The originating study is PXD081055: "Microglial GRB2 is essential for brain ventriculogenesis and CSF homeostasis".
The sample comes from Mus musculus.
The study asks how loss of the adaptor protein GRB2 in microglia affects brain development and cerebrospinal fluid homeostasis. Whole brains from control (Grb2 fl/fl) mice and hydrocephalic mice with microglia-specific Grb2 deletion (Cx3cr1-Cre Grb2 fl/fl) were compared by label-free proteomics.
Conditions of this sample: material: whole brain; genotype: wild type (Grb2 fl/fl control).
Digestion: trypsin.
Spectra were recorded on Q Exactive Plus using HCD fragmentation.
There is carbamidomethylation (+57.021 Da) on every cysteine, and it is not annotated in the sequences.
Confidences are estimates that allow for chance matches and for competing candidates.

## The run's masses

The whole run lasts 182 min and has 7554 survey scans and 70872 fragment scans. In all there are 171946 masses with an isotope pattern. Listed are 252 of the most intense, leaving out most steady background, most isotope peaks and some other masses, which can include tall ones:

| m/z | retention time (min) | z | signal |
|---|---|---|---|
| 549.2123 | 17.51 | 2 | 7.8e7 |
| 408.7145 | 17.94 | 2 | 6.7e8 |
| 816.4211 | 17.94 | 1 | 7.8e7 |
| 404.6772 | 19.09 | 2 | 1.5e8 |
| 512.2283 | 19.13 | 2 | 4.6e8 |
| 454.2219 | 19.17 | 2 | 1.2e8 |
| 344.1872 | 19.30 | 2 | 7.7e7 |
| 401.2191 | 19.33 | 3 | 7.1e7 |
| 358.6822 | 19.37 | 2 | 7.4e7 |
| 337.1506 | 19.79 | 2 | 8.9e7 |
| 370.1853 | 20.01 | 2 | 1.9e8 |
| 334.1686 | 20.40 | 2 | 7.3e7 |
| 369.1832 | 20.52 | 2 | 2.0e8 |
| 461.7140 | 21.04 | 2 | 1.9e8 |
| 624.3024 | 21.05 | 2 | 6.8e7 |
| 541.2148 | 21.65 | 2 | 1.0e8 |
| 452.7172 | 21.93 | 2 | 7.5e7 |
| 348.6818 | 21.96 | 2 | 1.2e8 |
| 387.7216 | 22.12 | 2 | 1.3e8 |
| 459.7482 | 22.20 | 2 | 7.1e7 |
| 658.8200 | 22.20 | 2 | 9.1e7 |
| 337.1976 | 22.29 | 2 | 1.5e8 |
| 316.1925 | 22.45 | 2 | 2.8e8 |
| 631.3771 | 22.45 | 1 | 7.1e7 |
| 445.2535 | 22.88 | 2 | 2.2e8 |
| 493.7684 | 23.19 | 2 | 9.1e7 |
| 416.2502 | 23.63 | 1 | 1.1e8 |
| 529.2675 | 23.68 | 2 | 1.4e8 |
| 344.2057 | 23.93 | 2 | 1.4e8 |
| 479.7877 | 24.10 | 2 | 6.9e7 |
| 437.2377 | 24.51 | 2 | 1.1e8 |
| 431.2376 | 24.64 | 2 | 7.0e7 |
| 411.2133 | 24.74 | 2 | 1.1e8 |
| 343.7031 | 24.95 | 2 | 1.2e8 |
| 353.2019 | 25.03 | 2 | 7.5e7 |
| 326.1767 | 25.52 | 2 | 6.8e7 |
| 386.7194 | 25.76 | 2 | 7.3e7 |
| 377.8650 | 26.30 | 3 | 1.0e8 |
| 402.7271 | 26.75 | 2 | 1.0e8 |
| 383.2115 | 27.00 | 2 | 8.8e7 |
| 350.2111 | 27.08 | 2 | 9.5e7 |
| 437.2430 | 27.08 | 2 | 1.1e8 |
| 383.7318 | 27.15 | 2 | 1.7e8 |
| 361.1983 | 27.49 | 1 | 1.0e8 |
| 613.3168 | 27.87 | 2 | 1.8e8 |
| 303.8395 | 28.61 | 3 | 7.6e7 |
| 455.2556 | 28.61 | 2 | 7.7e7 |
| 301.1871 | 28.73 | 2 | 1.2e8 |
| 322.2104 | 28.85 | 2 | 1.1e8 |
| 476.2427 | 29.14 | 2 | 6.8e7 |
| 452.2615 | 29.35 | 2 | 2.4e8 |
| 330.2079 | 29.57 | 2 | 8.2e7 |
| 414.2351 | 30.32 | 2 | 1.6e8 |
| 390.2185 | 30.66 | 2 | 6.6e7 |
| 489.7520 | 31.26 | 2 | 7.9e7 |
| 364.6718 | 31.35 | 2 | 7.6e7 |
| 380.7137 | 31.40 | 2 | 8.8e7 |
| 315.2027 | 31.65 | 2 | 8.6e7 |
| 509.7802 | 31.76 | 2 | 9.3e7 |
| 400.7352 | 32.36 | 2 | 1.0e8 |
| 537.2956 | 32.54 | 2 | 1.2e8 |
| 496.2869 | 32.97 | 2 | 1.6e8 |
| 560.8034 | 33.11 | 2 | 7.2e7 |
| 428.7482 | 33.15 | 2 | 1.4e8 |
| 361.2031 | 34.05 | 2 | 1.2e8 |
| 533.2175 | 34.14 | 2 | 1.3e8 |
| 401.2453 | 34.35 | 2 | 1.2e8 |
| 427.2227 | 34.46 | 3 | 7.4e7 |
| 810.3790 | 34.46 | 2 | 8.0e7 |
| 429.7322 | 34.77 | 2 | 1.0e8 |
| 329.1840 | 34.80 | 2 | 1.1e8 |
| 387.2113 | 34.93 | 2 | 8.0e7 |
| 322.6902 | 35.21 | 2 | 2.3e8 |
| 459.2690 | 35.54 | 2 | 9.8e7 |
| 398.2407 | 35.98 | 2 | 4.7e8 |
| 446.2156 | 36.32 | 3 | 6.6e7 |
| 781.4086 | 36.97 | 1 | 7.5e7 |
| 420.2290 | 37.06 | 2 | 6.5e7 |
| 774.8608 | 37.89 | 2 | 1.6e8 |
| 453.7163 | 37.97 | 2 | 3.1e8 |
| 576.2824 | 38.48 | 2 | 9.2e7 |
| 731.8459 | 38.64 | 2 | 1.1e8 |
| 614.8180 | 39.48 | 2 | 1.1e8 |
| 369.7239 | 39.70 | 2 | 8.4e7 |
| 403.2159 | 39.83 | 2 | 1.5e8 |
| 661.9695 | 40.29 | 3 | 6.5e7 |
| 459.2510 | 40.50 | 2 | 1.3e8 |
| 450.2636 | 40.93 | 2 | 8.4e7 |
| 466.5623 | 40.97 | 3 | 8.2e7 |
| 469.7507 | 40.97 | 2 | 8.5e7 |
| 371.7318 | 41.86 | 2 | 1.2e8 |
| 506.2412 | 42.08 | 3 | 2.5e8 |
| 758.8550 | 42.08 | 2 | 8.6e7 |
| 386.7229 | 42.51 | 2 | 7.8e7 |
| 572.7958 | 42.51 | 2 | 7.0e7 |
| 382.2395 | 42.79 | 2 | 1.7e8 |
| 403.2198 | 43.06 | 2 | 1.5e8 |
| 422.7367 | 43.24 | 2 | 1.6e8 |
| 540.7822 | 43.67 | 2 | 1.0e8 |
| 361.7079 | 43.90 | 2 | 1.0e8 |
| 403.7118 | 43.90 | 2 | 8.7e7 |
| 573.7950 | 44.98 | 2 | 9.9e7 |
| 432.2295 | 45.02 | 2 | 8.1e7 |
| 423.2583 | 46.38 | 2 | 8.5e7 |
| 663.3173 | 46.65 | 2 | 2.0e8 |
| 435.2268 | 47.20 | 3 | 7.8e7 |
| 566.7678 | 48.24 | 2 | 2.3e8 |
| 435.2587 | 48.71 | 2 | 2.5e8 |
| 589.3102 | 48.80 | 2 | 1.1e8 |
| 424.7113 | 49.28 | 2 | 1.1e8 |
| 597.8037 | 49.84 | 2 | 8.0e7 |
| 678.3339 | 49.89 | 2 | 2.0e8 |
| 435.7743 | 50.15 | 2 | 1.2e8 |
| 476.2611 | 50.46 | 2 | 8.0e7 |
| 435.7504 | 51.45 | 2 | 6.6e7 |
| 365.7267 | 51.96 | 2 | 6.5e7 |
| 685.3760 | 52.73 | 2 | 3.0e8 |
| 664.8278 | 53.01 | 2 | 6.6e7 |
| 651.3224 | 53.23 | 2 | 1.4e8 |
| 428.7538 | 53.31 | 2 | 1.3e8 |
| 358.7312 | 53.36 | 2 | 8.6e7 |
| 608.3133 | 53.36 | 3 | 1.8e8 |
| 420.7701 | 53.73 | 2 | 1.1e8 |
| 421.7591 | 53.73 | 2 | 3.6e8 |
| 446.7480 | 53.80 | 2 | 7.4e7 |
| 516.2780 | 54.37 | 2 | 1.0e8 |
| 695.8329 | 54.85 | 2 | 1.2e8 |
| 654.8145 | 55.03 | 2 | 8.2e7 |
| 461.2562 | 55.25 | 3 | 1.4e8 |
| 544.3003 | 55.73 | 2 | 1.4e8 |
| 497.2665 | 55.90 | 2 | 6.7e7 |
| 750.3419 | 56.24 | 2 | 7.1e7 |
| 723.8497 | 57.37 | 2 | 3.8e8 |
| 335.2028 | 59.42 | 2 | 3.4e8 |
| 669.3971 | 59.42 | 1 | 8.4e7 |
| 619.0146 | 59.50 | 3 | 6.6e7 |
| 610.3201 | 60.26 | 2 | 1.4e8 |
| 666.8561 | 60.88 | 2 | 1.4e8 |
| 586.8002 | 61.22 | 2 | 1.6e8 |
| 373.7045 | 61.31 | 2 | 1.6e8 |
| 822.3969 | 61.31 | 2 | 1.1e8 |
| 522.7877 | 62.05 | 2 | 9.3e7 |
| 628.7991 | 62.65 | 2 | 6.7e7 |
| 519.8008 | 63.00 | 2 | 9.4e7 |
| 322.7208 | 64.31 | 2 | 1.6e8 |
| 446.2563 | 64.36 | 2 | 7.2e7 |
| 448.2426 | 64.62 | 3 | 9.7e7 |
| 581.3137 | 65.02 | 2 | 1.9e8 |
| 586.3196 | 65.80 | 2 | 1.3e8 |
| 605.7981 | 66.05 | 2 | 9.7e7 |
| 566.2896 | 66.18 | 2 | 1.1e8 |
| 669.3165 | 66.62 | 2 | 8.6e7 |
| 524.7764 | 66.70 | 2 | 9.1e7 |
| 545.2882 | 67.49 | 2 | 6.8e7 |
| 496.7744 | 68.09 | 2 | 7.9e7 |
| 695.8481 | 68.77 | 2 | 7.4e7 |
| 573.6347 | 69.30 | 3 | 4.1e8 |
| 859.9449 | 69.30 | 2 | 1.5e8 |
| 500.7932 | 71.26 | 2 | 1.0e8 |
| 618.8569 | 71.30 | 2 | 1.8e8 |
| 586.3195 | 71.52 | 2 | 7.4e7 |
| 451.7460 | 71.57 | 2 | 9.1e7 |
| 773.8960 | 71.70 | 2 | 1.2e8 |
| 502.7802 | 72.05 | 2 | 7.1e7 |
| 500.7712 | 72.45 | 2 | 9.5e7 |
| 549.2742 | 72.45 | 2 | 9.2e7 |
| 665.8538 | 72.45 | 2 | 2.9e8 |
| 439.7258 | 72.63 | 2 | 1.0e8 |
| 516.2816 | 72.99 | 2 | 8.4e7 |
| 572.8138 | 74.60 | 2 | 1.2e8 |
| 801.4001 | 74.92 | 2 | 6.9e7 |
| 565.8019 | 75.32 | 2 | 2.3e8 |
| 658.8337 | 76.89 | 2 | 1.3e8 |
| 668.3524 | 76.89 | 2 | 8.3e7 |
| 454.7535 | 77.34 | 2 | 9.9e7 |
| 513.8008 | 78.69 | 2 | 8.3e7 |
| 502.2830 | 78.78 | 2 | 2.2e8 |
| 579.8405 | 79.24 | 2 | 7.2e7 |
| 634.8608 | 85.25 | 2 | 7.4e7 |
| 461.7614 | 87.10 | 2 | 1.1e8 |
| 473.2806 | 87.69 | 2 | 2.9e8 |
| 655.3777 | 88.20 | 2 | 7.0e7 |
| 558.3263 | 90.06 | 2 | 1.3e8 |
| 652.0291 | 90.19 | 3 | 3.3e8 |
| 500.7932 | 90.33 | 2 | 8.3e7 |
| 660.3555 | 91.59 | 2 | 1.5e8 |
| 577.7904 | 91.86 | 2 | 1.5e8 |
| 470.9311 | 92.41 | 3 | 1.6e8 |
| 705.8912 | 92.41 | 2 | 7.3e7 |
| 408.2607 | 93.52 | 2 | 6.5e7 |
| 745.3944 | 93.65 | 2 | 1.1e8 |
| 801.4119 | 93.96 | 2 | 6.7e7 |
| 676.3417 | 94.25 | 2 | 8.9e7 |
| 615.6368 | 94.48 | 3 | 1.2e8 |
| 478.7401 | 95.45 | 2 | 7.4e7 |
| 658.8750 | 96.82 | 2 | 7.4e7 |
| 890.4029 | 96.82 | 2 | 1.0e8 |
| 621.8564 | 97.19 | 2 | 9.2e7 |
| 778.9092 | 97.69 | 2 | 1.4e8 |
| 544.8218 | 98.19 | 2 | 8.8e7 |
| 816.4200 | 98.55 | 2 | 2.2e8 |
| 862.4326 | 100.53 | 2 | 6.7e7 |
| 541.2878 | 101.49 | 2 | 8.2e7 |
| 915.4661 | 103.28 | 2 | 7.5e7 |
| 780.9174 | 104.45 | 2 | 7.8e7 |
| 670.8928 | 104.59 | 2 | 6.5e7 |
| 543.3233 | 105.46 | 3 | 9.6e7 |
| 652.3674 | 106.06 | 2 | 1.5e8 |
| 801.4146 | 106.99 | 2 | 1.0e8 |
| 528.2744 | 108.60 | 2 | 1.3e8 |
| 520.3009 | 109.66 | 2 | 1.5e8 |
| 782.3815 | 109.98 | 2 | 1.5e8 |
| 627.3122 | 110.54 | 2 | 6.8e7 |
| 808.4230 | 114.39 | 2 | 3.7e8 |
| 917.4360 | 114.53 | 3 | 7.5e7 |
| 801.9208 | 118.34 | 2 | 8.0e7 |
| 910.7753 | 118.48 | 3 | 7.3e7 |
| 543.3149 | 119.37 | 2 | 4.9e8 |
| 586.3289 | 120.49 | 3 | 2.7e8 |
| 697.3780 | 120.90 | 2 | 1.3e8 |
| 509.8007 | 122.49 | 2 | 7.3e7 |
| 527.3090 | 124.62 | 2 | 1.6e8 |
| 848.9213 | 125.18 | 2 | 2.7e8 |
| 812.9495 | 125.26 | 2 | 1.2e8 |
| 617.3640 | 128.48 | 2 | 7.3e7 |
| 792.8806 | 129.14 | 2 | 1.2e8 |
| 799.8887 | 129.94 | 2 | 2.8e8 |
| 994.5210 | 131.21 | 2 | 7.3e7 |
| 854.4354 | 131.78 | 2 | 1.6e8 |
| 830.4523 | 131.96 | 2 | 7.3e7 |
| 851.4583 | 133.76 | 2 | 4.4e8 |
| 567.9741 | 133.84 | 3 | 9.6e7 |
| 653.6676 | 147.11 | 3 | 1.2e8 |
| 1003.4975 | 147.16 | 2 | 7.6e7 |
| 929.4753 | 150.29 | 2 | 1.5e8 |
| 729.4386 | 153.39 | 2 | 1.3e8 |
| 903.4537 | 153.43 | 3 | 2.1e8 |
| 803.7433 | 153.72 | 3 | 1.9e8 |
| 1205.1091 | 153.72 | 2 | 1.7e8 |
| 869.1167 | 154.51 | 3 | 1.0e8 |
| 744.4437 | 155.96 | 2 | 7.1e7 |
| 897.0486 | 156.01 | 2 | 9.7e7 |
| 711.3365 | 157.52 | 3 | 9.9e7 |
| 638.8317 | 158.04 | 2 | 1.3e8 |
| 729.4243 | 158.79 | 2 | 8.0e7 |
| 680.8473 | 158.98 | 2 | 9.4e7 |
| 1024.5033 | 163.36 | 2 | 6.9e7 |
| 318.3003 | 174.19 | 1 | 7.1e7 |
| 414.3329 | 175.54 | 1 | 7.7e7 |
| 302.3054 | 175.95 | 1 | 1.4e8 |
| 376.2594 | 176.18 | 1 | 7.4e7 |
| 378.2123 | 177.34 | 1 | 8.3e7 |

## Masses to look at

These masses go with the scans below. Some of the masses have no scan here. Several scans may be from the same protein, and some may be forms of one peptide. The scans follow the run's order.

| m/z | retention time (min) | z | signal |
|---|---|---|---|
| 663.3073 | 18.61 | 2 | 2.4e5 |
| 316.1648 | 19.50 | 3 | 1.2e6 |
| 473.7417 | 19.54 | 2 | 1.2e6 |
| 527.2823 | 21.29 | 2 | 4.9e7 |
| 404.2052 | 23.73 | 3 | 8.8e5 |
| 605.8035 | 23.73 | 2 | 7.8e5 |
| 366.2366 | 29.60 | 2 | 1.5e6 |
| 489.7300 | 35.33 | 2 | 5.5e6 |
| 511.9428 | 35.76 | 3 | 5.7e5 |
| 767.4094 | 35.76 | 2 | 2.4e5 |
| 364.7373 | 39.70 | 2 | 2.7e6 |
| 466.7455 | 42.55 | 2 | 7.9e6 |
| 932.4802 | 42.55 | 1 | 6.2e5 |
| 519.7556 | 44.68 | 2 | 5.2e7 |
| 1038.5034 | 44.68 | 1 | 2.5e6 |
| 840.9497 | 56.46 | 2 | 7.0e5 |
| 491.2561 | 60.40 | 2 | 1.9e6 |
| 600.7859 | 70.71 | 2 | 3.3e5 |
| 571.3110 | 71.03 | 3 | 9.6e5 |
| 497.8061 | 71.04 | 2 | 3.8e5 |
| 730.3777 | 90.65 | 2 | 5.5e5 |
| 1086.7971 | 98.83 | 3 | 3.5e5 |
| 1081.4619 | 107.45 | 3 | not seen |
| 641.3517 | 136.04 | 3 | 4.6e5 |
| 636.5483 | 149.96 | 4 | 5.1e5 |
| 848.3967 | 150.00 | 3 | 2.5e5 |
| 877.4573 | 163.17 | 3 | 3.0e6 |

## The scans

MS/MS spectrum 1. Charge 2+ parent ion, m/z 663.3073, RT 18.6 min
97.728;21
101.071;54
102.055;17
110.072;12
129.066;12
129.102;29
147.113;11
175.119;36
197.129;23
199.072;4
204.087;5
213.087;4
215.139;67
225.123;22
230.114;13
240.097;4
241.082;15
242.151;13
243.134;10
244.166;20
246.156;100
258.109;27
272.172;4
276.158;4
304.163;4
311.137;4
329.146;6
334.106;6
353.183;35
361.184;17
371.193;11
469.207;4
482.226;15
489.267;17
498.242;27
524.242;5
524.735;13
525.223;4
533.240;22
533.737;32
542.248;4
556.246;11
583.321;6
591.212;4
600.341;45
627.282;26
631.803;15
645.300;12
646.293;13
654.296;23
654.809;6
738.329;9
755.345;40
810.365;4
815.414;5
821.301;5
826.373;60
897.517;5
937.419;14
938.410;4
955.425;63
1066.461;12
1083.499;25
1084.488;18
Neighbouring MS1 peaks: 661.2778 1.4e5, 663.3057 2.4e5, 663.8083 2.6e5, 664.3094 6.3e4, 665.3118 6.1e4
Likeliest peptide: ELQEAQEHDAR (very high)
Explained peaks:
m/z 101.071: imm(Q)
m/z 102.055: a1
m/z 110.072: imm(H)
m/z 175.119: y1
m/z 215.139: a2
m/z 225.123: b2-H2O
m/z 230.114: internal QE-CO
m/z 240.097: internal QE-H2O
m/z 242.151: internal LQ
m/z 243.134: b2
m/z 246.156: y2
m/z 258.109: internal QE
m/z 311.137: internal QEA-H2O
m/z 329.146: internal QEA
m/z 353.183: b3-H2O
m/z 361.184: y3
m/z 371.193: b3
m/z 469.207: y8-H2O++
m/z 482.226: b4-H2O
m/z 498.242: y4
m/z 533.240: y9-H2O++
m/z 533.737: y9-NH3++
m/z 542.248: y9++
m/z 627.282: y5
m/z 755.345: y6
m/z 810.365: b7-H2O
m/z 937.419: y8-H2O
m/z 955.425: y8
m/z 1066.461: y9-NH3

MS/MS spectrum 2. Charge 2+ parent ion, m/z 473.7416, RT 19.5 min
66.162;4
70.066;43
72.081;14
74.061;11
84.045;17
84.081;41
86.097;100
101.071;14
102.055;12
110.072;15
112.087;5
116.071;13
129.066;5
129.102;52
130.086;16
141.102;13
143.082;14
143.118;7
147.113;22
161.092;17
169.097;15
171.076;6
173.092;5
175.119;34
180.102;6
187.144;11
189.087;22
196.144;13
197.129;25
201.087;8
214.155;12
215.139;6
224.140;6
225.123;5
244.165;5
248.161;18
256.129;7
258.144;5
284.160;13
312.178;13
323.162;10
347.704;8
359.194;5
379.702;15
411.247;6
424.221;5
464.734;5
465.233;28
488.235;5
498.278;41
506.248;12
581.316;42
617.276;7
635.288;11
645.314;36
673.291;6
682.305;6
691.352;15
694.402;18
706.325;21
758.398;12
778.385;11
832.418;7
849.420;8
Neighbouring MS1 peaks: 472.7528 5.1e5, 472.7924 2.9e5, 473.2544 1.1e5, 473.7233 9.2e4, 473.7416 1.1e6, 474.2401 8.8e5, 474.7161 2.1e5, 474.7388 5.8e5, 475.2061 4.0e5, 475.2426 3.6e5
Likeliest peptide: STIM[Oxidation]SVHR (very high)
Explained peaks:
m/z 72.081: imm(V)
m/z 74.061: imm(T)
m/z 86.097: imm(L/I)
m/z 110.072: imm(H)
m/z 112.087: imm(R-NH3)
m/z 161.092: a2
m/z 171.076: b2-H2O
m/z 175.119: y1
m/z 189.087: b2
m/z 284.160: b3-H2O
m/z 312.178: y2
m/z 323.162: y5++
m/z 347.704: y6-CH4SO++
m/z 379.702: y6++
m/z 411.247: y3
m/z 464.734: p-H2O++
m/z 465.233: p-NH3++
m/z 498.278: y4
m/z 581.316: y5-CH4SO
m/z 645.314: y5
m/z 694.402: y6-CH4SO
m/z 758.398: y6

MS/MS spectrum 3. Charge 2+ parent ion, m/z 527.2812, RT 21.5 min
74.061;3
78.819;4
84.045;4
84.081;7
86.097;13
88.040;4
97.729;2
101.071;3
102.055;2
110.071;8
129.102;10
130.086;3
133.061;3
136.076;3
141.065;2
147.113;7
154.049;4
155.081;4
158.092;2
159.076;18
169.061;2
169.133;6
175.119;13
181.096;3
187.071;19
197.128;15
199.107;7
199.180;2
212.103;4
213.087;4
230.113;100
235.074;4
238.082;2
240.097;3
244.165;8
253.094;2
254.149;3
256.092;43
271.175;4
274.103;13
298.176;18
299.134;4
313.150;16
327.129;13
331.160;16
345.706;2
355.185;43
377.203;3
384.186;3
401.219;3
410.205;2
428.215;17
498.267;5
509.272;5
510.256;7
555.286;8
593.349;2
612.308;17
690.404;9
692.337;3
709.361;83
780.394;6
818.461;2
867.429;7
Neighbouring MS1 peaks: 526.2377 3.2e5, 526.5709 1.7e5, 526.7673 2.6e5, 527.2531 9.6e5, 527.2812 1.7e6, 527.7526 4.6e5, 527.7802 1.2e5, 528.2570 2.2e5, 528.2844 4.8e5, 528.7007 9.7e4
Likeliest peptide: no reliable match

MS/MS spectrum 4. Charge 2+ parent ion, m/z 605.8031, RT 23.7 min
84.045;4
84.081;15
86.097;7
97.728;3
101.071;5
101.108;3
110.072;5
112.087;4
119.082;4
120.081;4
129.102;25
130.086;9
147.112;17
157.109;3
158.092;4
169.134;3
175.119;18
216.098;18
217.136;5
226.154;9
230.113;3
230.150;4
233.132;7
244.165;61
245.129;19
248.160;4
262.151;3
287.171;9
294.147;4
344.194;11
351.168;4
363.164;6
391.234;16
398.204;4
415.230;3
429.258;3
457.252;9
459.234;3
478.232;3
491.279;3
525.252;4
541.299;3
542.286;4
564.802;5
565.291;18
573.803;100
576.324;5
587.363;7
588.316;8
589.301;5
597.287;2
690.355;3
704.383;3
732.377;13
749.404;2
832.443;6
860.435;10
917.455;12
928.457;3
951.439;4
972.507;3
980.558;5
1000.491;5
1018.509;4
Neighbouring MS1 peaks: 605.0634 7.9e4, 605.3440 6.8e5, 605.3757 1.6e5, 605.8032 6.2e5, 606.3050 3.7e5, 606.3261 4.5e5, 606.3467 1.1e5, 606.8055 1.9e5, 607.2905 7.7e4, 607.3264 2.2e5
Likeliest peptide: RNSVFQQGM[Oxidation]K (very high)
Explained peaks:
m/z 84.045: imm(Q-NH3)
m/z 84.081: imm(K-NH3)
m/z 101.071: imm(Q)
m/z 101.108: imm(K)
m/z 112.087: imm(R-NH3)
m/z 120.081: imm(F)
m/z 129.102: y1-H2O
m/z 130.086: y1-NH3
m/z 147.112: y1
m/z 230.150: y2-CH4SO
m/z 287.171: y3-CH4SO
m/z 294.147: y2
m/z 351.168: y3
m/z 415.230: y4-CH4SO
m/z 429.258: a4
m/z 457.252: b4
m/z 459.234: b8++
m/z 573.803: p-CH4SO++
m/z 597.287: p-NH3++
m/z 690.355: y6-CH4SO
m/z 704.383: a6
m/z 732.377: b6
m/z 832.443: a7
m/z 860.435: b7
m/z 917.455: b8
m/z 1000.491: b9-CH4SO

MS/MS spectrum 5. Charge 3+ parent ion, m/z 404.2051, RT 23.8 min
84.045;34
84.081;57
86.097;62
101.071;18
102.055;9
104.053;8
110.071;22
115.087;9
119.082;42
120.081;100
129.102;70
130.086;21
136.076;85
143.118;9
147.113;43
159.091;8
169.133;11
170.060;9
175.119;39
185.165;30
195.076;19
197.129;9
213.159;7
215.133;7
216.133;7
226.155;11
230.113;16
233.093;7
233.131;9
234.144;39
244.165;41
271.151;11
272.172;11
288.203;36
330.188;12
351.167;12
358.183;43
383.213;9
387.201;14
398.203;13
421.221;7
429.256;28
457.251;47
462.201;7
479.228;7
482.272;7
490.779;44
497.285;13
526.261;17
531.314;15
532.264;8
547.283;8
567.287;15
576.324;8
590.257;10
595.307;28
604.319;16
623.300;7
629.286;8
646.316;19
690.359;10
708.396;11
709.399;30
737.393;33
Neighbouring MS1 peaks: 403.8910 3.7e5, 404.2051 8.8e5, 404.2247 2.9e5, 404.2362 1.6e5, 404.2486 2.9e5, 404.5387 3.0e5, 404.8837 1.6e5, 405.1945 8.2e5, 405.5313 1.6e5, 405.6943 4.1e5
Same neutral mass as scan 4, in a different charge state and at about the same time. The peaks in common include scan 4's b4, y1 and y3.
Likeliest peptide: RNSVFQQGM[Oxidation]K (very high)
Explained peaks:
m/z 84.045: imm(Q-NH3)
m/z 84.081: imm(K-NH3)
m/z 101.071: imm(Q)
m/z 104.053: imm(M)
m/z 120.081: imm(F)
m/z 129.102: y1-H2O
m/z 130.086: y1-NH3
m/z 147.113: y1
m/z 271.151: b2
m/z 330.188: a3
m/z 351.167: y3
m/z 358.183: b3
m/z 398.203: p-H2O+++
m/z 429.256: a4
m/z 457.251: b4
m/z 462.201: y4-NH3
m/z 479.228: y4
m/z 576.324: a5
m/z 590.257: y5-NH3
m/z 604.319: b5
m/z 690.359: y6-CH4SO

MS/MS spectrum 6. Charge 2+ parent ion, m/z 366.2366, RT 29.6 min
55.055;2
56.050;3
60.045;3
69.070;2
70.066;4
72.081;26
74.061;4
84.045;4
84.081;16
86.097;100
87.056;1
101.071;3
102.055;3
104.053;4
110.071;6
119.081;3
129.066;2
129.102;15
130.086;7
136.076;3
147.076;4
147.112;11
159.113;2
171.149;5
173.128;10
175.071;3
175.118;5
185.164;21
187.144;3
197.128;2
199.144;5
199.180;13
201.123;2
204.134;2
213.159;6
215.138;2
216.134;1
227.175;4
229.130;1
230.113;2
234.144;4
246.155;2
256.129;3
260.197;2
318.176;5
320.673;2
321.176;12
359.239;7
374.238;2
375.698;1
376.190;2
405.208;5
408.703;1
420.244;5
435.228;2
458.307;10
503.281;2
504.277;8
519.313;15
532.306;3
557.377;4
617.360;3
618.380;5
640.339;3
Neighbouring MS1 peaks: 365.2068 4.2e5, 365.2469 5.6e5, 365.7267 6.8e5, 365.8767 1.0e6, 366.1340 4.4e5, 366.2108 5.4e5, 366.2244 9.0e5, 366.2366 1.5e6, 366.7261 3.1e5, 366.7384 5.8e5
Likeliest peptide: IVVVSSK (very high)
Explained peaks:
m/z 60.045: imm(S)
m/z 72.081: imm(V)
m/z 84.081: imm(K-NH3)
m/z 86.097: imm(L/I)
m/z 129.102: y1-H2O
m/z 130.086: y1-NH3
m/z 147.076: internal SS-CO
m/z 147.112: y1
m/z 171.149: internal VV-CO
m/z 175.071: internal SS
m/z 185.164: a2
m/z 199.144: internal VV
m/z 213.159: b2
m/z 216.134: y2-H2O
m/z 234.144: y2
m/z 321.176: y3
m/z 420.244: y4
m/z 519.313: y5
m/z 618.380: y6

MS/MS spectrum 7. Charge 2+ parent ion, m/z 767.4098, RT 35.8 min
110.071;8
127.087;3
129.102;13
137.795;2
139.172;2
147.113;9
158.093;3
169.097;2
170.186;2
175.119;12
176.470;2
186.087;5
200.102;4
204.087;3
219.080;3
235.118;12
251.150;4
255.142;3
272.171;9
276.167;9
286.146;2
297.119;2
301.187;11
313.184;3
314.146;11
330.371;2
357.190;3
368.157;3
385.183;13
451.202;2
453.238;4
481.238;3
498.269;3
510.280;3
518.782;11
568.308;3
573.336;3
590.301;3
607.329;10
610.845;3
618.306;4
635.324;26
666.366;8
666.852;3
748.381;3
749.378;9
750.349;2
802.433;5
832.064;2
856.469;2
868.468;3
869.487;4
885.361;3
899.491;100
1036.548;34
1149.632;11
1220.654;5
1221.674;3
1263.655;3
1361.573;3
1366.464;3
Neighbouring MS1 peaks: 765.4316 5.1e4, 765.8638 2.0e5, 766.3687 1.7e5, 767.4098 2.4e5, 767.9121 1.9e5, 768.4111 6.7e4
Likeliest peptide: GQQALHPTQTTVPR (very high)
Explained peaks:
m/z 110.071: imm(H)
m/z 158.093: a2
m/z 175.119: y1
m/z 186.087: b2
m/z 200.102: internal QA
m/z 235.118: internal HP
m/z 251.150: internal LH
m/z 255.142: y2-NH3
m/z 272.171: y2
m/z 286.146: a3
m/z 297.119: b3-NH3
m/z 313.184: internal QAL
m/z 314.146: b3
m/z 357.190: a4
m/z 368.157: b4-NH3
m/z 385.183: b4
m/z 481.238: b9++
m/z 498.269: b5
m/z 518.782: y9++
m/z 573.336: y5
m/z 607.329: a6
m/z 610.845: y11++
m/z 618.306: b6-NH3
m/z 635.324: b6
m/z 666.366: y12-NH3++
m/z 802.433: y7
m/z 899.491: y8
m/z 1036.548: y9
m/z 1149.632: y10
m/z 1220.654: y11

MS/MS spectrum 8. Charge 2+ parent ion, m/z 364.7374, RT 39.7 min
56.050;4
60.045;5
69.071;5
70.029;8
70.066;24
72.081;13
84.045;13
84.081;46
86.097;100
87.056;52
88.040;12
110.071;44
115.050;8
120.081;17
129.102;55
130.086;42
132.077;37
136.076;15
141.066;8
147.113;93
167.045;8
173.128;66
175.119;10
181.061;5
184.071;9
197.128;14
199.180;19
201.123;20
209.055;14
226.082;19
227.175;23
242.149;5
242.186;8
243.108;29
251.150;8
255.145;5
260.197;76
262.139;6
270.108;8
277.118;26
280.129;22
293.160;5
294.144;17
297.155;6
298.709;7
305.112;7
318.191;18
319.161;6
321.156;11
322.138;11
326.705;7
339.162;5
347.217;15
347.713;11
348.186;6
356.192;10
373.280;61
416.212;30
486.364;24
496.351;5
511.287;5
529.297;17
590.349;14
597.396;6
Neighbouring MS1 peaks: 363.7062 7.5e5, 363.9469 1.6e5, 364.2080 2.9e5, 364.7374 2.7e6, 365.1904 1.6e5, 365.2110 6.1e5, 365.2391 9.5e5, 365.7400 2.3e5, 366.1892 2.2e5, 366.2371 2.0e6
Likeliest peptide: GGQIILK (moderate); GGIQILK (very low)
Explained peaks, taking the likeliest candidate:
m/z 84.045: imm(Q-NH3)
m/z 84.081: imm(K-NH3)
m/z 86.097: imm(L/I)
m/z 87.056: a2
m/z 115.050: b2
m/z 129.102: y1-H2O
m/z 130.086: y1-NH3
m/z 147.113: y1
m/z 199.180: internal II-CO
m/z 226.082: b3-NH3
m/z 227.175: internal II
m/z 242.149: internal QI
m/z 242.186: y2-H2O
m/z 243.108: b3
m/z 260.197: y2
m/z 339.162: b4-NH3
m/z 356.192: b4
m/z 373.280: y3
m/z 486.364: y4
m/z 597.396: y5-NH3

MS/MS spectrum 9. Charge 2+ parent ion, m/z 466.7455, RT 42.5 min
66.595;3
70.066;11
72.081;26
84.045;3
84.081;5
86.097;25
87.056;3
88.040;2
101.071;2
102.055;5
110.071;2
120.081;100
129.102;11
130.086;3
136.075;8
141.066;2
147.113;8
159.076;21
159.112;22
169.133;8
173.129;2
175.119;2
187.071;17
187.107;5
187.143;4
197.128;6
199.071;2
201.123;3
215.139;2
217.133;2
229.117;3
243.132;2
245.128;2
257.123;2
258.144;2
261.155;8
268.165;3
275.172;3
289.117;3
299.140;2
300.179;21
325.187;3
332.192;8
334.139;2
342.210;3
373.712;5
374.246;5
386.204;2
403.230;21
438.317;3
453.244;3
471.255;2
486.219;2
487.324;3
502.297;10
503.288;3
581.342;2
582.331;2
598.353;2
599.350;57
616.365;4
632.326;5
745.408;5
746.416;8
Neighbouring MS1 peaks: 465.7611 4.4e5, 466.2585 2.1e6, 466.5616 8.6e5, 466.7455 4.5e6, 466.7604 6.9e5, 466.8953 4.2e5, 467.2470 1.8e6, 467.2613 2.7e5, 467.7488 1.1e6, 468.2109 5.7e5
Likeliest peptide: DAFPVAGQK (very high)
Explained peaks:
m/z 70.066: imm(P)
m/z 72.081: imm(V)
m/z 84.045: imm(Q-NH3)
m/z 84.081: imm(K-NH3)
m/z 88.040: a1
m/z 101.071: imm(Q)
m/z 120.081: imm(F)
m/z 129.102: y1-H2O
m/z 130.086: y1-NH3
m/z 147.113: y1
m/z 159.076: a2
m/z 169.133: internal PV-CO
m/z 187.071: b2
m/z 197.128: internal PV
m/z 217.133: internal FP-CO
m/z 245.128: internal FP
m/z 257.123: internal AGQ
m/z 258.144: y2-NH3
m/z 268.165: internal PVA
m/z 275.172: y2
m/z 300.179: y6++
m/z 325.187: internal PVAG
m/z 332.192: y3
m/z 334.139: b3
m/z 373.712: y7++
m/z 386.204: y4-NH3
m/z 403.230: y4
m/z 453.244: internal PVAGQ
m/z 502.297: y5
m/z 599.350: y6
m/z 746.416: y7

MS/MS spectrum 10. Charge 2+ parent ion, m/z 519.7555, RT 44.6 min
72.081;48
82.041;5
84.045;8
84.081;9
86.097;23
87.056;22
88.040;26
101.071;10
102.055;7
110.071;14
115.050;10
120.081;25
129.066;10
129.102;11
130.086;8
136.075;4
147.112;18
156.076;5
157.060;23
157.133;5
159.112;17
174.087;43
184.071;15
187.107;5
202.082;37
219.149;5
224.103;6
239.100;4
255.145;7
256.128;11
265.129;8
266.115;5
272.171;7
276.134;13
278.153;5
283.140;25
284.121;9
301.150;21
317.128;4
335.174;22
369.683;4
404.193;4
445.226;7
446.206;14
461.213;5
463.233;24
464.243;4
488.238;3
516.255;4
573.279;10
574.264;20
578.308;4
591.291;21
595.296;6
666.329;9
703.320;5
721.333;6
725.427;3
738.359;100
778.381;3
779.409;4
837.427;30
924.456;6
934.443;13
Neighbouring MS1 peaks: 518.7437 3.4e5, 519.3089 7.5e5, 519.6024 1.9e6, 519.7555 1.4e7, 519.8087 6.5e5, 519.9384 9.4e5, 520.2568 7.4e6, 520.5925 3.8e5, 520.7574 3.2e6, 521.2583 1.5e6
Likeliest peptide: NSVFQQGMK (very high)
Explained peaks:
m/z 72.081: imm(V)
m/z 84.045: imm(Q-NH3)
m/z 84.081: imm(K-NH3)
m/z 87.056: a1
m/z 101.071: imm(Q)
m/z 120.081: imm(F)
m/z 129.102: y1-H2O
m/z 130.086: y1-NH3
m/z 147.112: y1
m/z 159.112: internal SV-CO
m/z 174.087: a2
m/z 184.071: b2-H2O
m/z 187.107: internal SV
m/z 202.082: b2
m/z 276.134: internal FQ
m/z 278.153: y2
m/z 283.140: b3-H2O
m/z 284.121: b3-NH3
m/z 301.150: b3
m/z 317.128: internal QGM
m/z 335.174: y3
m/z 369.683: y6++
m/z 404.193: internal FQQ
m/z 446.206: y4-NH3
m/z 461.213: internal FQQG
m/z 463.233: y4
m/z 574.264: y5-NH3
m/z 591.291: y5
m/z 721.333: y6-NH3
m/z 738.359: y6
m/z 837.427: y7
m/z 924.456: y8
Probably co-isolated: HQALQAEIAGHEPR [z=3] - y2 272.171, b5 578.308, y5 595.296, y6 666.329, b7 778.381, y7 779.409

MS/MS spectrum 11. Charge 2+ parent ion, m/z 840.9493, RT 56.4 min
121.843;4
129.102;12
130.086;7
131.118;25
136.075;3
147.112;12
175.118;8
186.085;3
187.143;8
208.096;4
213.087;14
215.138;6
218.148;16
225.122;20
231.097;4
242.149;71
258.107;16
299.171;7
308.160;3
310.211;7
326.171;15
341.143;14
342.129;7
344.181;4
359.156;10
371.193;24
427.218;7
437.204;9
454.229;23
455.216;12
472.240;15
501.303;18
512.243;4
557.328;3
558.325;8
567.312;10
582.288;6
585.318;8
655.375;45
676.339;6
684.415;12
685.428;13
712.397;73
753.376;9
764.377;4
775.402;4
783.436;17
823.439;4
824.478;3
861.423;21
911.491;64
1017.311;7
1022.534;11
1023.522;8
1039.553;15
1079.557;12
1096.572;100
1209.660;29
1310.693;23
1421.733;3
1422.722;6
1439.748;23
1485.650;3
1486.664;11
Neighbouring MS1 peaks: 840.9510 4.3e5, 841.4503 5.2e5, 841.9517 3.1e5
Likeliest peptide: LQETLGQAGAGPGPSVAK (very high)
Explained peaks:
m/z 129.102: y1-H2O
m/z 130.086: y1-NH3
m/z 147.112: y1
m/z 186.085: internal GQ
m/z 187.143: internal TL-CO
m/z 213.087: internal ET-H2O
m/z 215.138: internal TL
m/z 218.148: y2
m/z 225.122: b2-NH3
m/z 231.097: internal ET
m/z 242.149: b2
m/z 258.107: internal QE
m/z 299.171: internal LGQ
m/z 326.171: internal ETL-H2O
m/z 341.143: internal QET-H2O
m/z 344.181: internal ETL
m/z 359.156: internal QET
m/z 371.193: b3
m/z 454.229: b4-H2O
m/z 455.216: b4-NH3
m/z 472.240: b4
m/z 501.303: y5
m/z 557.328: a5
m/z 558.325: y6
m/z 567.312: b5-H2O
m/z 585.318: b5
m/z 655.375: y7
m/z 712.397: y8
m/z 753.376: b7-NH3
m/z 775.402: y17-H2O++
m/z 783.436: y9
m/z 911.491: y11
m/z 1022.534: y12-NH3
m/z 1039.553: y12
m/z 1079.557: y13-NH3
m/z 1096.572: y13
m/z 1209.660: y14
m/z 1310.693: y15
m/z 1421.733: y16-H2O
m/z 1422.722: y16-NH3
m/z 1439.748: y16

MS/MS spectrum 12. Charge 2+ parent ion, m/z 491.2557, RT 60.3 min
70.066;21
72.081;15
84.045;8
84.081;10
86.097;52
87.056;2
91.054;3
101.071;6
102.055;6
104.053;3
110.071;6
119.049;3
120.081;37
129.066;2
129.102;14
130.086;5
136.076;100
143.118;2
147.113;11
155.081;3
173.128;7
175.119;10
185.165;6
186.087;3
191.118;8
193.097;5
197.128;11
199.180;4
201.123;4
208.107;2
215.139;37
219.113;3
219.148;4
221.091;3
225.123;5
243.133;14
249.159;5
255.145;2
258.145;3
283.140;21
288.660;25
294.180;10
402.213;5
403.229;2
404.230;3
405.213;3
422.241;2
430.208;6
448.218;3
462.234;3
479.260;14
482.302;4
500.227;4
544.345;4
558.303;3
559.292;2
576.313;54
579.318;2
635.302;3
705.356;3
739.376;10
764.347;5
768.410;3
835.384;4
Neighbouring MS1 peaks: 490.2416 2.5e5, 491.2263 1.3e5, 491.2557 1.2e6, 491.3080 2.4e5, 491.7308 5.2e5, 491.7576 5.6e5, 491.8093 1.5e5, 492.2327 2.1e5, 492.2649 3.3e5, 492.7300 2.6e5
Likeliest peptide: ELYPGQFK (high)
Explained peaks:
m/z 70.066: imm(P)
m/z 84.045: imm(E-H2O)
m/z 84.081: imm(K-NH3)
m/z 86.097: imm(L/I)
m/z 101.071: imm(Q)
m/z 102.055: a1
m/z 120.081: imm(F)
m/z 129.102: y1-H2O
m/z 130.086: y1-NH3
m/z 136.076: imm(Y)
m/z 147.113: y1
m/z 155.081: internal PG
m/z 186.087: internal GQ
m/z 215.139: a2
m/z 225.123: b2-H2O
m/z 243.133: b2
m/z 283.140: internal PGQ
m/z 288.660: y5++
m/z 294.180: y2
m/z 404.230: y3-H2O
m/z 405.213: y3-NH3
m/z 422.241: y3
m/z 430.208: internal PGQF
m/z 462.234: y4-NH3
m/z 479.260: y4
m/z 559.292: y5-NH3
m/z 576.313: y5
m/z 739.376: y6

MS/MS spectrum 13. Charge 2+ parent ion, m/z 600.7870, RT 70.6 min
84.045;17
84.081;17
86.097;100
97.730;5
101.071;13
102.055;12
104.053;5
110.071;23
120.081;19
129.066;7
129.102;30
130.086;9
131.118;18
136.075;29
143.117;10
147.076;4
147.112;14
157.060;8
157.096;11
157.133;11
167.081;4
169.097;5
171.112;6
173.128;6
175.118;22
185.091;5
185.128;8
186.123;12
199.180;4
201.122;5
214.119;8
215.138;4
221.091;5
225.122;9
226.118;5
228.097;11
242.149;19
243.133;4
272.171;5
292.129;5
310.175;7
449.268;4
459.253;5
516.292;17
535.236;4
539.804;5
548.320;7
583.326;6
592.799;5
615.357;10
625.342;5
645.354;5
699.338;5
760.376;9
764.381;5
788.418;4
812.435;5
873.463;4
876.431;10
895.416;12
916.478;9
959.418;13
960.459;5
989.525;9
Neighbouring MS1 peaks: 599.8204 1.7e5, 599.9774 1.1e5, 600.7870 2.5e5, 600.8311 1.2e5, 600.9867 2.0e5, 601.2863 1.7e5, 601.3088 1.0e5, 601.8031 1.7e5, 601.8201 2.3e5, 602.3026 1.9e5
Likeliest peptide: LQMELM[Oxidation]EYK (high)
Explained peaks:
m/z 84.045: imm(E-H2O)
m/z 84.081: imm(K-NH3)
m/z 86.097: imm(L/I)
m/z 101.071: imm(Q)
m/z 102.055: imm(E)
m/z 104.053: imm(M)
m/z 129.102: y1-H2O
m/z 130.086: y1-NH3
m/z 136.075: imm(Y)
m/z 147.112: y1
m/z 225.122: b2-NH3
m/z 242.149: b2
m/z 310.175: y2
m/z 535.236: y8-H2O++
m/z 699.338: y5
m/z 764.381: y6-CH4SO
m/z 895.416: y7-CH4SO
m/z 959.418: y7

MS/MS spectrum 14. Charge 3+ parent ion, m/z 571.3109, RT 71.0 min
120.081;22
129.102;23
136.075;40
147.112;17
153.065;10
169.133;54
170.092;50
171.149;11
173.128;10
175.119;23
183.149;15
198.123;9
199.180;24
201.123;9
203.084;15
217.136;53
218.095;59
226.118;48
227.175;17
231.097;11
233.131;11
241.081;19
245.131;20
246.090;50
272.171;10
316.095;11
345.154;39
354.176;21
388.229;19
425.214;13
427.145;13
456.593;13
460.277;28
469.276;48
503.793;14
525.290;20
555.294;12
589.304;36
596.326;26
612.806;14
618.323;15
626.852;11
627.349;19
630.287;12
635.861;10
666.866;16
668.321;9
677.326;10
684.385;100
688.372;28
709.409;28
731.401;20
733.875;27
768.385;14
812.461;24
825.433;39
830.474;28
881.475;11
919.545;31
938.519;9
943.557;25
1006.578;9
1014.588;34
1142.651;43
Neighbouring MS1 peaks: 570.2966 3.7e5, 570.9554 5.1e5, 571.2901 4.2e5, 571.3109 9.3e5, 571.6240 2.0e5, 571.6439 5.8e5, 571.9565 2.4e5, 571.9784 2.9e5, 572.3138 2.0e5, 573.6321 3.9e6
Likeliest peptide: NMVPQQALVIREGEK (very high)
Explained peaks:
m/z 129.102: y1-H2O
m/z 147.112: y1
m/z 218.095: a2
m/z 246.090: b2
m/z 345.154: b3
m/z 354.176: internal PQQ
m/z 425.214: internal PQQA
m/z 456.593: y12+++
m/z 618.323: y5
m/z 626.852: y11-H2O++
m/z 627.349: y11-NH3++
m/z 635.861: y11++
m/z 684.385: y12++
m/z 731.401: y6
m/z 812.461: y7-H2O
m/z 830.474: y7
m/z 943.557: y8
m/z 1014.588: y9
m/z 1142.651: y10

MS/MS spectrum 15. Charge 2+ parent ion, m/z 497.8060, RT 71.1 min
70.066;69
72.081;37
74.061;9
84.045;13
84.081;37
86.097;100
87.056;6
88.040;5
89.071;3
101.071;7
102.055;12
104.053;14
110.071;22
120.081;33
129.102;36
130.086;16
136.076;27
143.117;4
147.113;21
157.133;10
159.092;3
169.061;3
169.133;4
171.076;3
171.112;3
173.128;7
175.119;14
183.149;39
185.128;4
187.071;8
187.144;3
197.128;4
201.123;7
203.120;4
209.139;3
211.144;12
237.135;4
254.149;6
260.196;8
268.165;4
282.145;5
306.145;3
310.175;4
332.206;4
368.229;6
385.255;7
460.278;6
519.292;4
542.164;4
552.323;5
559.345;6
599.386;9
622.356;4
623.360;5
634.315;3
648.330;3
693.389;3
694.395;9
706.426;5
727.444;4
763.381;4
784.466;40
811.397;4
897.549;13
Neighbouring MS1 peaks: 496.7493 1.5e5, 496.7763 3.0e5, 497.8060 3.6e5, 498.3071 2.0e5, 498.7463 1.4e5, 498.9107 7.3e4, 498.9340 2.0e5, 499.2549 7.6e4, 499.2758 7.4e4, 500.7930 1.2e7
Likeliest peptide: PLGQTLPLR (very high)
Explained peaks:
m/z 70.066: imm(P)
m/z 74.061: imm(T)
m/z 84.045: imm(Q-NH3)
m/z 86.097: imm(L/I)
m/z 101.071: imm(Q)
m/z 143.117: internal LG-CO
m/z 171.112: internal LG
m/z 175.119: y1
m/z 183.149: a2
m/z 211.144: b2
m/z 268.165: b3
m/z 368.229: y3-NH3
m/z 385.255: y3
m/z 599.386: y5
m/z 727.444: y6
m/z 784.466: y7
m/z 897.549: y8

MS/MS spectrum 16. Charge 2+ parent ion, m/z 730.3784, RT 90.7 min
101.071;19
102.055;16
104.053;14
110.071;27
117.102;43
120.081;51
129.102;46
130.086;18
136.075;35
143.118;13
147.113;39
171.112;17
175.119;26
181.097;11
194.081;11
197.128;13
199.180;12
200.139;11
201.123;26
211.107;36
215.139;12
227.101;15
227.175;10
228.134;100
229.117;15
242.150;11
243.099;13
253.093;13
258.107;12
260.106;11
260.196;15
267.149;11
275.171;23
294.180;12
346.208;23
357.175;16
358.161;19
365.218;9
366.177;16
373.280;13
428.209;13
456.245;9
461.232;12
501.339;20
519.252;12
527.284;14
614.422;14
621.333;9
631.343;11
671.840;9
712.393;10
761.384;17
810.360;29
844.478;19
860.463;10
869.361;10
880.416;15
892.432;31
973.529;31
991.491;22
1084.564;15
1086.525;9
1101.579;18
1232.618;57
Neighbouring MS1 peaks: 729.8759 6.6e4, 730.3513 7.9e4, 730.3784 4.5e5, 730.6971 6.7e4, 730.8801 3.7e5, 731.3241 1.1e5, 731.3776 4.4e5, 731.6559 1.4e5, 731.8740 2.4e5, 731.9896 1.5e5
Likeliest peptide: VQMQEDDIQLLK (very high)
Explained peaks:
m/z 101.071: imm(Q)
m/z 102.055: imm(E)
m/z 104.053: imm(M)
m/z 129.102: y1-H2O
m/z 130.086: y1-NH3
m/z 147.113: y1
m/z 200.139: a2
m/z 211.107: b2-NH3
m/z 228.134: b2
m/z 260.196: y2
m/z 357.175: internal DIQ
m/z 373.280: y3
m/z 501.339: y4
m/z 614.422: y5
m/z 671.840: y11-H2O++
m/z 844.478: y7
m/z 1101.579: y9
m/z 1232.618: y10
Probably co-isolated: DIELVMSQANVSR [z=2] - y1 175.119, b2 229.117, b3 358.161, y7 761.384, y8 892.432, y9 991.491

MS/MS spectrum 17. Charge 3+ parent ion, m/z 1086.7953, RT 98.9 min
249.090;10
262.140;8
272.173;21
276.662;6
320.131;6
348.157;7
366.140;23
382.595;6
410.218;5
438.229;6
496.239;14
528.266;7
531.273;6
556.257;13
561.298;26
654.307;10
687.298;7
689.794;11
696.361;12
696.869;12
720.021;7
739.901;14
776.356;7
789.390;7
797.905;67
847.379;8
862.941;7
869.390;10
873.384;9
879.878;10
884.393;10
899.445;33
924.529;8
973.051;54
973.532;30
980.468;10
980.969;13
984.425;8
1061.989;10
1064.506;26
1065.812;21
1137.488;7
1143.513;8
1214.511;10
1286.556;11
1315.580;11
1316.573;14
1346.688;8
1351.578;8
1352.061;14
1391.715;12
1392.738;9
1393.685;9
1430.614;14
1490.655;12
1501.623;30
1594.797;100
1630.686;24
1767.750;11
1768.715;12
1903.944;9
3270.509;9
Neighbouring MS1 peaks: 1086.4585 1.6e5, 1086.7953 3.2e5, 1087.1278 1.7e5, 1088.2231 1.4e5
Likeliest peptide: M[Oxidation]TVAHMWFDNQIHEADTTEDQSGTSFDK isolated at M+1 (moderate)
Explained peaks:
m/z 249.090: b2
m/z 262.140: y2
m/z 348.157: b3
m/z 496.239: y4
m/z 556.257: b5
m/z 654.307: y6
m/z 687.298: b6
m/z 869.390: y8
m/z 873.384: b7
m/z 984.425: y9
m/z 1137.488: b19++
m/z 1214.511: y11
m/z 1315.580: y12
m/z 1316.573: y12 13C
m/z 1351.578: y23++
m/z 1430.614: y13
m/z 1490.655: b12
m/z 1501.623: y14
m/z 1630.686: y15
m/z 1767.750: y16

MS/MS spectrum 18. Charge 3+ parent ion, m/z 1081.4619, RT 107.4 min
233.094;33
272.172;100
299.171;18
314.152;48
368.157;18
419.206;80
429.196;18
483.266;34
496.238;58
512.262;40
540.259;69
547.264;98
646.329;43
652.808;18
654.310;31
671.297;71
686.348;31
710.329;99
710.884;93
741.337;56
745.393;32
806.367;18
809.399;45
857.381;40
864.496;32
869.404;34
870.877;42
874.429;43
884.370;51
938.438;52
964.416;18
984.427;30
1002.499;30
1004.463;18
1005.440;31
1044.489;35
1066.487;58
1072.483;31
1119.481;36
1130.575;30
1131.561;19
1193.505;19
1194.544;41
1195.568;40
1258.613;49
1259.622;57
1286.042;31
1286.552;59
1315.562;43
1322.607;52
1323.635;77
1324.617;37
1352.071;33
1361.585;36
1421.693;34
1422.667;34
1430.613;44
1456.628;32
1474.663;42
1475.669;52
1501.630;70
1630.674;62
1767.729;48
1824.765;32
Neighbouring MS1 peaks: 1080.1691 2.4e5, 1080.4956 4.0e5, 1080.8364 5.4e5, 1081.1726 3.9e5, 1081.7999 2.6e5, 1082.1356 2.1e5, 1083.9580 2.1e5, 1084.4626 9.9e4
Likeliest peptide: MTVAHMWFDN[Deamidated]QIHEADTTEDQSGTSFDK (low); MTVAHMWFDNQIHEADTTEDQSGTSFDK isolated at M+1 (very low); MTVAHMWFDNQ[Deamidated]IHEADTTEDQSGTSFDK (very low)
Explained peaks, taking the likeliest candidate:
m/z 233.094: b2
m/z 314.152: b3-H2O
m/z 429.196: b7++
m/z 496.238: y4
m/z 512.262: a5
m/z 540.259: b5
m/z 654.310: y6
m/z 671.297: b6
m/z 741.337: y7
m/z 857.381: b7
m/z 869.404: y8
m/z 884.370: y16++
m/z 964.416: b16++
m/z 984.427: y9
m/z 1004.463: b8
m/z 1119.481: b9
m/z 1193.505: y21++
m/z 1286.042: b22-H2O++
m/z 1286.552: y22++
m/z 1315.562: y12
m/z 1352.071: y23++
m/z 1430.613: y13
m/z 1475.669: b12
m/z 1501.630: y14
m/z 1630.674: y15
m/z 1767.729: y16

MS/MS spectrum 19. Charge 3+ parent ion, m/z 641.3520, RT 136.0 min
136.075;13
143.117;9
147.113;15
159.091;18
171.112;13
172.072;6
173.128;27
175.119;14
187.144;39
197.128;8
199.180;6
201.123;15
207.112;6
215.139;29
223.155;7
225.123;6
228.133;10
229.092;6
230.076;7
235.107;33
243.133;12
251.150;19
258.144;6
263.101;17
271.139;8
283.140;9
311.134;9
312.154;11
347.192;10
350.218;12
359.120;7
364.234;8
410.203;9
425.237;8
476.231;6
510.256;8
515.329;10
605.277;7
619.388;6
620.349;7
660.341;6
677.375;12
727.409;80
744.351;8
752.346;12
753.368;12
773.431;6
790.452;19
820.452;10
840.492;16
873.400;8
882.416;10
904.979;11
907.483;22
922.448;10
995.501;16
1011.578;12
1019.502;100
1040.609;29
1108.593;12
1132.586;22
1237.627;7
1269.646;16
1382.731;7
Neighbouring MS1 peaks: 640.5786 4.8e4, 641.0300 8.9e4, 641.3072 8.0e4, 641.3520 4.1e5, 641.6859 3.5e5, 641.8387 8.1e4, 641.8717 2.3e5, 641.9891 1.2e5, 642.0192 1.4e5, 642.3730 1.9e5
Likeliest peptide: IGNGVVIHLPGLFEEAEK (very high)
Explained peaks:
m/z 143.117: a2
m/z 147.113: y1
m/z 171.112: b2
m/z 229.092: internal GNG
m/z 258.144: y2-H2O
m/z 271.139: internal NGV
m/z 347.192: y3
m/z 350.218: internal VIH
m/z 364.234: internal IHL
m/z 476.231: y4
m/z 510.256: y9++
m/z 605.277: y5
m/z 752.346: y6
m/z 773.431: b8-NH3
m/z 790.452: b8
m/z 904.979: y17++
m/z 922.448: y8
m/z 1019.502: y9
m/z 1132.586: y10
m/z 1269.646: y11
m/z 1382.731: y12

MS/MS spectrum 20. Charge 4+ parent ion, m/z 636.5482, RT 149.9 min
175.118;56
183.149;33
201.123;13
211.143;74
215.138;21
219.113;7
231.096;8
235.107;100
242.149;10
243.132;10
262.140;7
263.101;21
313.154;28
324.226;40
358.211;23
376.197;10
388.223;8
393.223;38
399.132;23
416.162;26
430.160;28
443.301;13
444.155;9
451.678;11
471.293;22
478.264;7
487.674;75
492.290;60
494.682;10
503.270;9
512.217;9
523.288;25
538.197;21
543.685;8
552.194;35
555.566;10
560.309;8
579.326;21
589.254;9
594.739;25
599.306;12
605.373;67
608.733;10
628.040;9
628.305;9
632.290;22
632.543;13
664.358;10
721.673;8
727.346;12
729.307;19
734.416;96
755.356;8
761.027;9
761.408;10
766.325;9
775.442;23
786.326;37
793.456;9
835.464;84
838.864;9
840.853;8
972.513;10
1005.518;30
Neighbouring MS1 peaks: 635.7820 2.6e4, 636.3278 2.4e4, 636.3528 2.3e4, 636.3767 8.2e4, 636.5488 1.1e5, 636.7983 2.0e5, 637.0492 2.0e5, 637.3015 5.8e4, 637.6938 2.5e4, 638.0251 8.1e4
Likeliest peptide: DFTSEQIDEILQNHTEIVFAR with a calcium ion in place of two protons (+37.947 Da); the site is not settled (high)
Explained peaks:
m/z 175.118: y1
m/z 215.138: internal EI-CO
m/z 219.113: internal FA
m/z 231.096: internal TE
m/z 235.107: a2
m/z 242.149: internal QI
m/z 243.132: internal EI
m/z 263.101: b2
m/z 376.197: y3-NH3
m/z 393.223: y3
m/z 492.290: y4
m/z 599.306: y10-NH3++
m/z 605.373: y5
m/z 632.290: p-NH3++++
m/z 632.543: p-NH3++++ 13C
m/z 664.358: y11++
m/z 727.346: y18+++
m/z 734.416: y6
m/z 761.027: y19+++
m/z 835.464: y7
m/z 972.513: y8

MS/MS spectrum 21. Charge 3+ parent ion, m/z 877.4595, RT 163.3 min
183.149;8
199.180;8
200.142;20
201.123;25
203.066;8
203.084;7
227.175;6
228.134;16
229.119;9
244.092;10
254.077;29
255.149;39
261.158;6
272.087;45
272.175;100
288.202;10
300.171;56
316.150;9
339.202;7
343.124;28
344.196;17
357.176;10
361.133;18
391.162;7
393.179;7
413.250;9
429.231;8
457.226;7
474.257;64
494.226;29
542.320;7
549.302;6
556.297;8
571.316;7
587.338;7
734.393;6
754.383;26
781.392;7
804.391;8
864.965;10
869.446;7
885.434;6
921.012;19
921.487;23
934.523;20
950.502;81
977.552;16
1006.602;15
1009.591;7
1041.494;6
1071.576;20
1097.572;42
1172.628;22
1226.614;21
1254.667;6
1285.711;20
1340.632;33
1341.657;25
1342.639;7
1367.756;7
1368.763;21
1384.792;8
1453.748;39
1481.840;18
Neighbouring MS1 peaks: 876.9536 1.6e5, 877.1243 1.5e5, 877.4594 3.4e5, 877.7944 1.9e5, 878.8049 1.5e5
Likeliest peptide: DSSASDILLDDIVLTHSLFLPTEK isolated at M+1 (high)
Explained peaks:
m/z 203.066: b2
m/z 229.119: y4-NH3++
m/z 272.087: b3-H2O
m/z 316.150: internal SDI
m/z 343.124: b4-H2O
m/z 361.133: b4
m/z 429.231: internal SDIL
m/z 457.226: y4-NH3
m/z 474.257: y4
m/z 587.338: y5
m/z 921.012: y16++
m/z 934.523: y8
m/z 977.552: y17++
m/z 1071.576: y9
m/z 1172.628: y10
m/z 1285.711: y11
m/z 1367.756: y12-NH3
m/z 1368.763: y12-NH3 13C
m/z 1384.792: y12

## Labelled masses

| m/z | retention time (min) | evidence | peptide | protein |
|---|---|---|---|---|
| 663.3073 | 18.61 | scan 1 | ELQEAQEHDAR | Ptpn23 |
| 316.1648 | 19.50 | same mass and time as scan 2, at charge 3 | STIM[Oxidation]SVHR | Atp5po |
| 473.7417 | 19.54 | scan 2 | STIM[Oxidation]SVHR | Atp5po |
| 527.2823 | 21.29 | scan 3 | not assigned | - |
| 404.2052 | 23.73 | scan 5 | RNSVFQQGM[Oxidation]K | Atp1a3 (or a close relative) |
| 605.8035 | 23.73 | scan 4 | RNSVFQQGM[Oxidation]K | Atp1a3 (or a close relative) |
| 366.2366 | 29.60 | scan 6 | IVVVSSK | Rdh14 |
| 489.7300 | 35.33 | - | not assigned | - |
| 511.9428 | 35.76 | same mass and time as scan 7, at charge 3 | GQQALHPTQTTVPR | Prr36 |
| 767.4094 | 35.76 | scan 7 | GQQALHPTQTTVPR | Prr36 |
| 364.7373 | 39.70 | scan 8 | GGQIILK (uncertain) | - |
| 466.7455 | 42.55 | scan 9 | DAFPVAGQK | Rad23b (or a close relative) |
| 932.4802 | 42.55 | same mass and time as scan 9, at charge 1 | DAFPVAGQK | Rad23b (or a close relative) |
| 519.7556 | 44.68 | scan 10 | NSVFQQGMK | Atp1a3 (or a close relative) |
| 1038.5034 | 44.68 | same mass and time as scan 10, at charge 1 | NSVFQQGMK | Atp1a3 (or a close relative) |
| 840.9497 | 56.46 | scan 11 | LQETLGQAGAGPGPSVAK | Ptpn23 |
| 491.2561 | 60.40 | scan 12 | ELYPGQFK | - |
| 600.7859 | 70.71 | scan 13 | LQMELM[Oxidation]EYK | Kif21a (or a close relative) |
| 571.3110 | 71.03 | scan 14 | NMVPQQALVIREGEK | Atp1a3 (or a close relative) |
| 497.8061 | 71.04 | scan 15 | PLGQTLPLR | Eml1 |
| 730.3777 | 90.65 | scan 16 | VQMQEDDIQLLK | Eml1 |
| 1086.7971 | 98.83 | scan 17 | M[Oxidation]TVAHMWFDNQIHEADTTEDQSGTSFDK isolated at M+1 (uncertain) | Atp1a3, if the peptide is right |
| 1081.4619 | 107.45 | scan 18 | MTVAHMWFDN[Deamidated]QIHEADTTEDQSGTSFDK (modification uncertain) | Atp1a3 |
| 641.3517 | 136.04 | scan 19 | IGNGVVIHLPGLFEEAEK | Adss2 (or a close relative) |
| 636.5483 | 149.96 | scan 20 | DFTSEQIDEILQNHTEIVFAR with a calcium ion in place of two protons (+37.947 Da) (unlocalised) | Atp1a3 |
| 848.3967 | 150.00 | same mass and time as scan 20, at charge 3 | DFTSEQIDEILQNHTEIVFAR plus a calcium ion in place of two protons (+37.947 Da), site not determined | Atp1a3 |
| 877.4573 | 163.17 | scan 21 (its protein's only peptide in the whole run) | DSSASDILLDDIVLTHSLFLPTEK isolated at M+1 | Rapgefl1 (rests on one peptide) |

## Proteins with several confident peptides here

- Scans 1 and 11: 2 peptides of Tyrosine-protein phosphatase non-receptor type 23 (Ptpn23, Q6PB44). These scans cover residues 473-490 and 1253-1263 of its 1692 residues.
- Scans 4, 5, 10, 14, 18 and 20: 5 peptides of Sodium/potassium-transporting ATPase subunit alpha-3 (Atp1a3, Q6PIC6). These scans cover residues 153-167, 376-403, 662-682 and 931-940 of its 1013 residues. 3 of the peptides could also come from a close relative. Scan 17 may belong here too.
- Scans 15 and 16: 2 peptides of Echinoderm microtubule-associated protein-like 1 (Eml1, Q05BC3). These scans cover residues 45-56 and 86-94 of its 814 residues.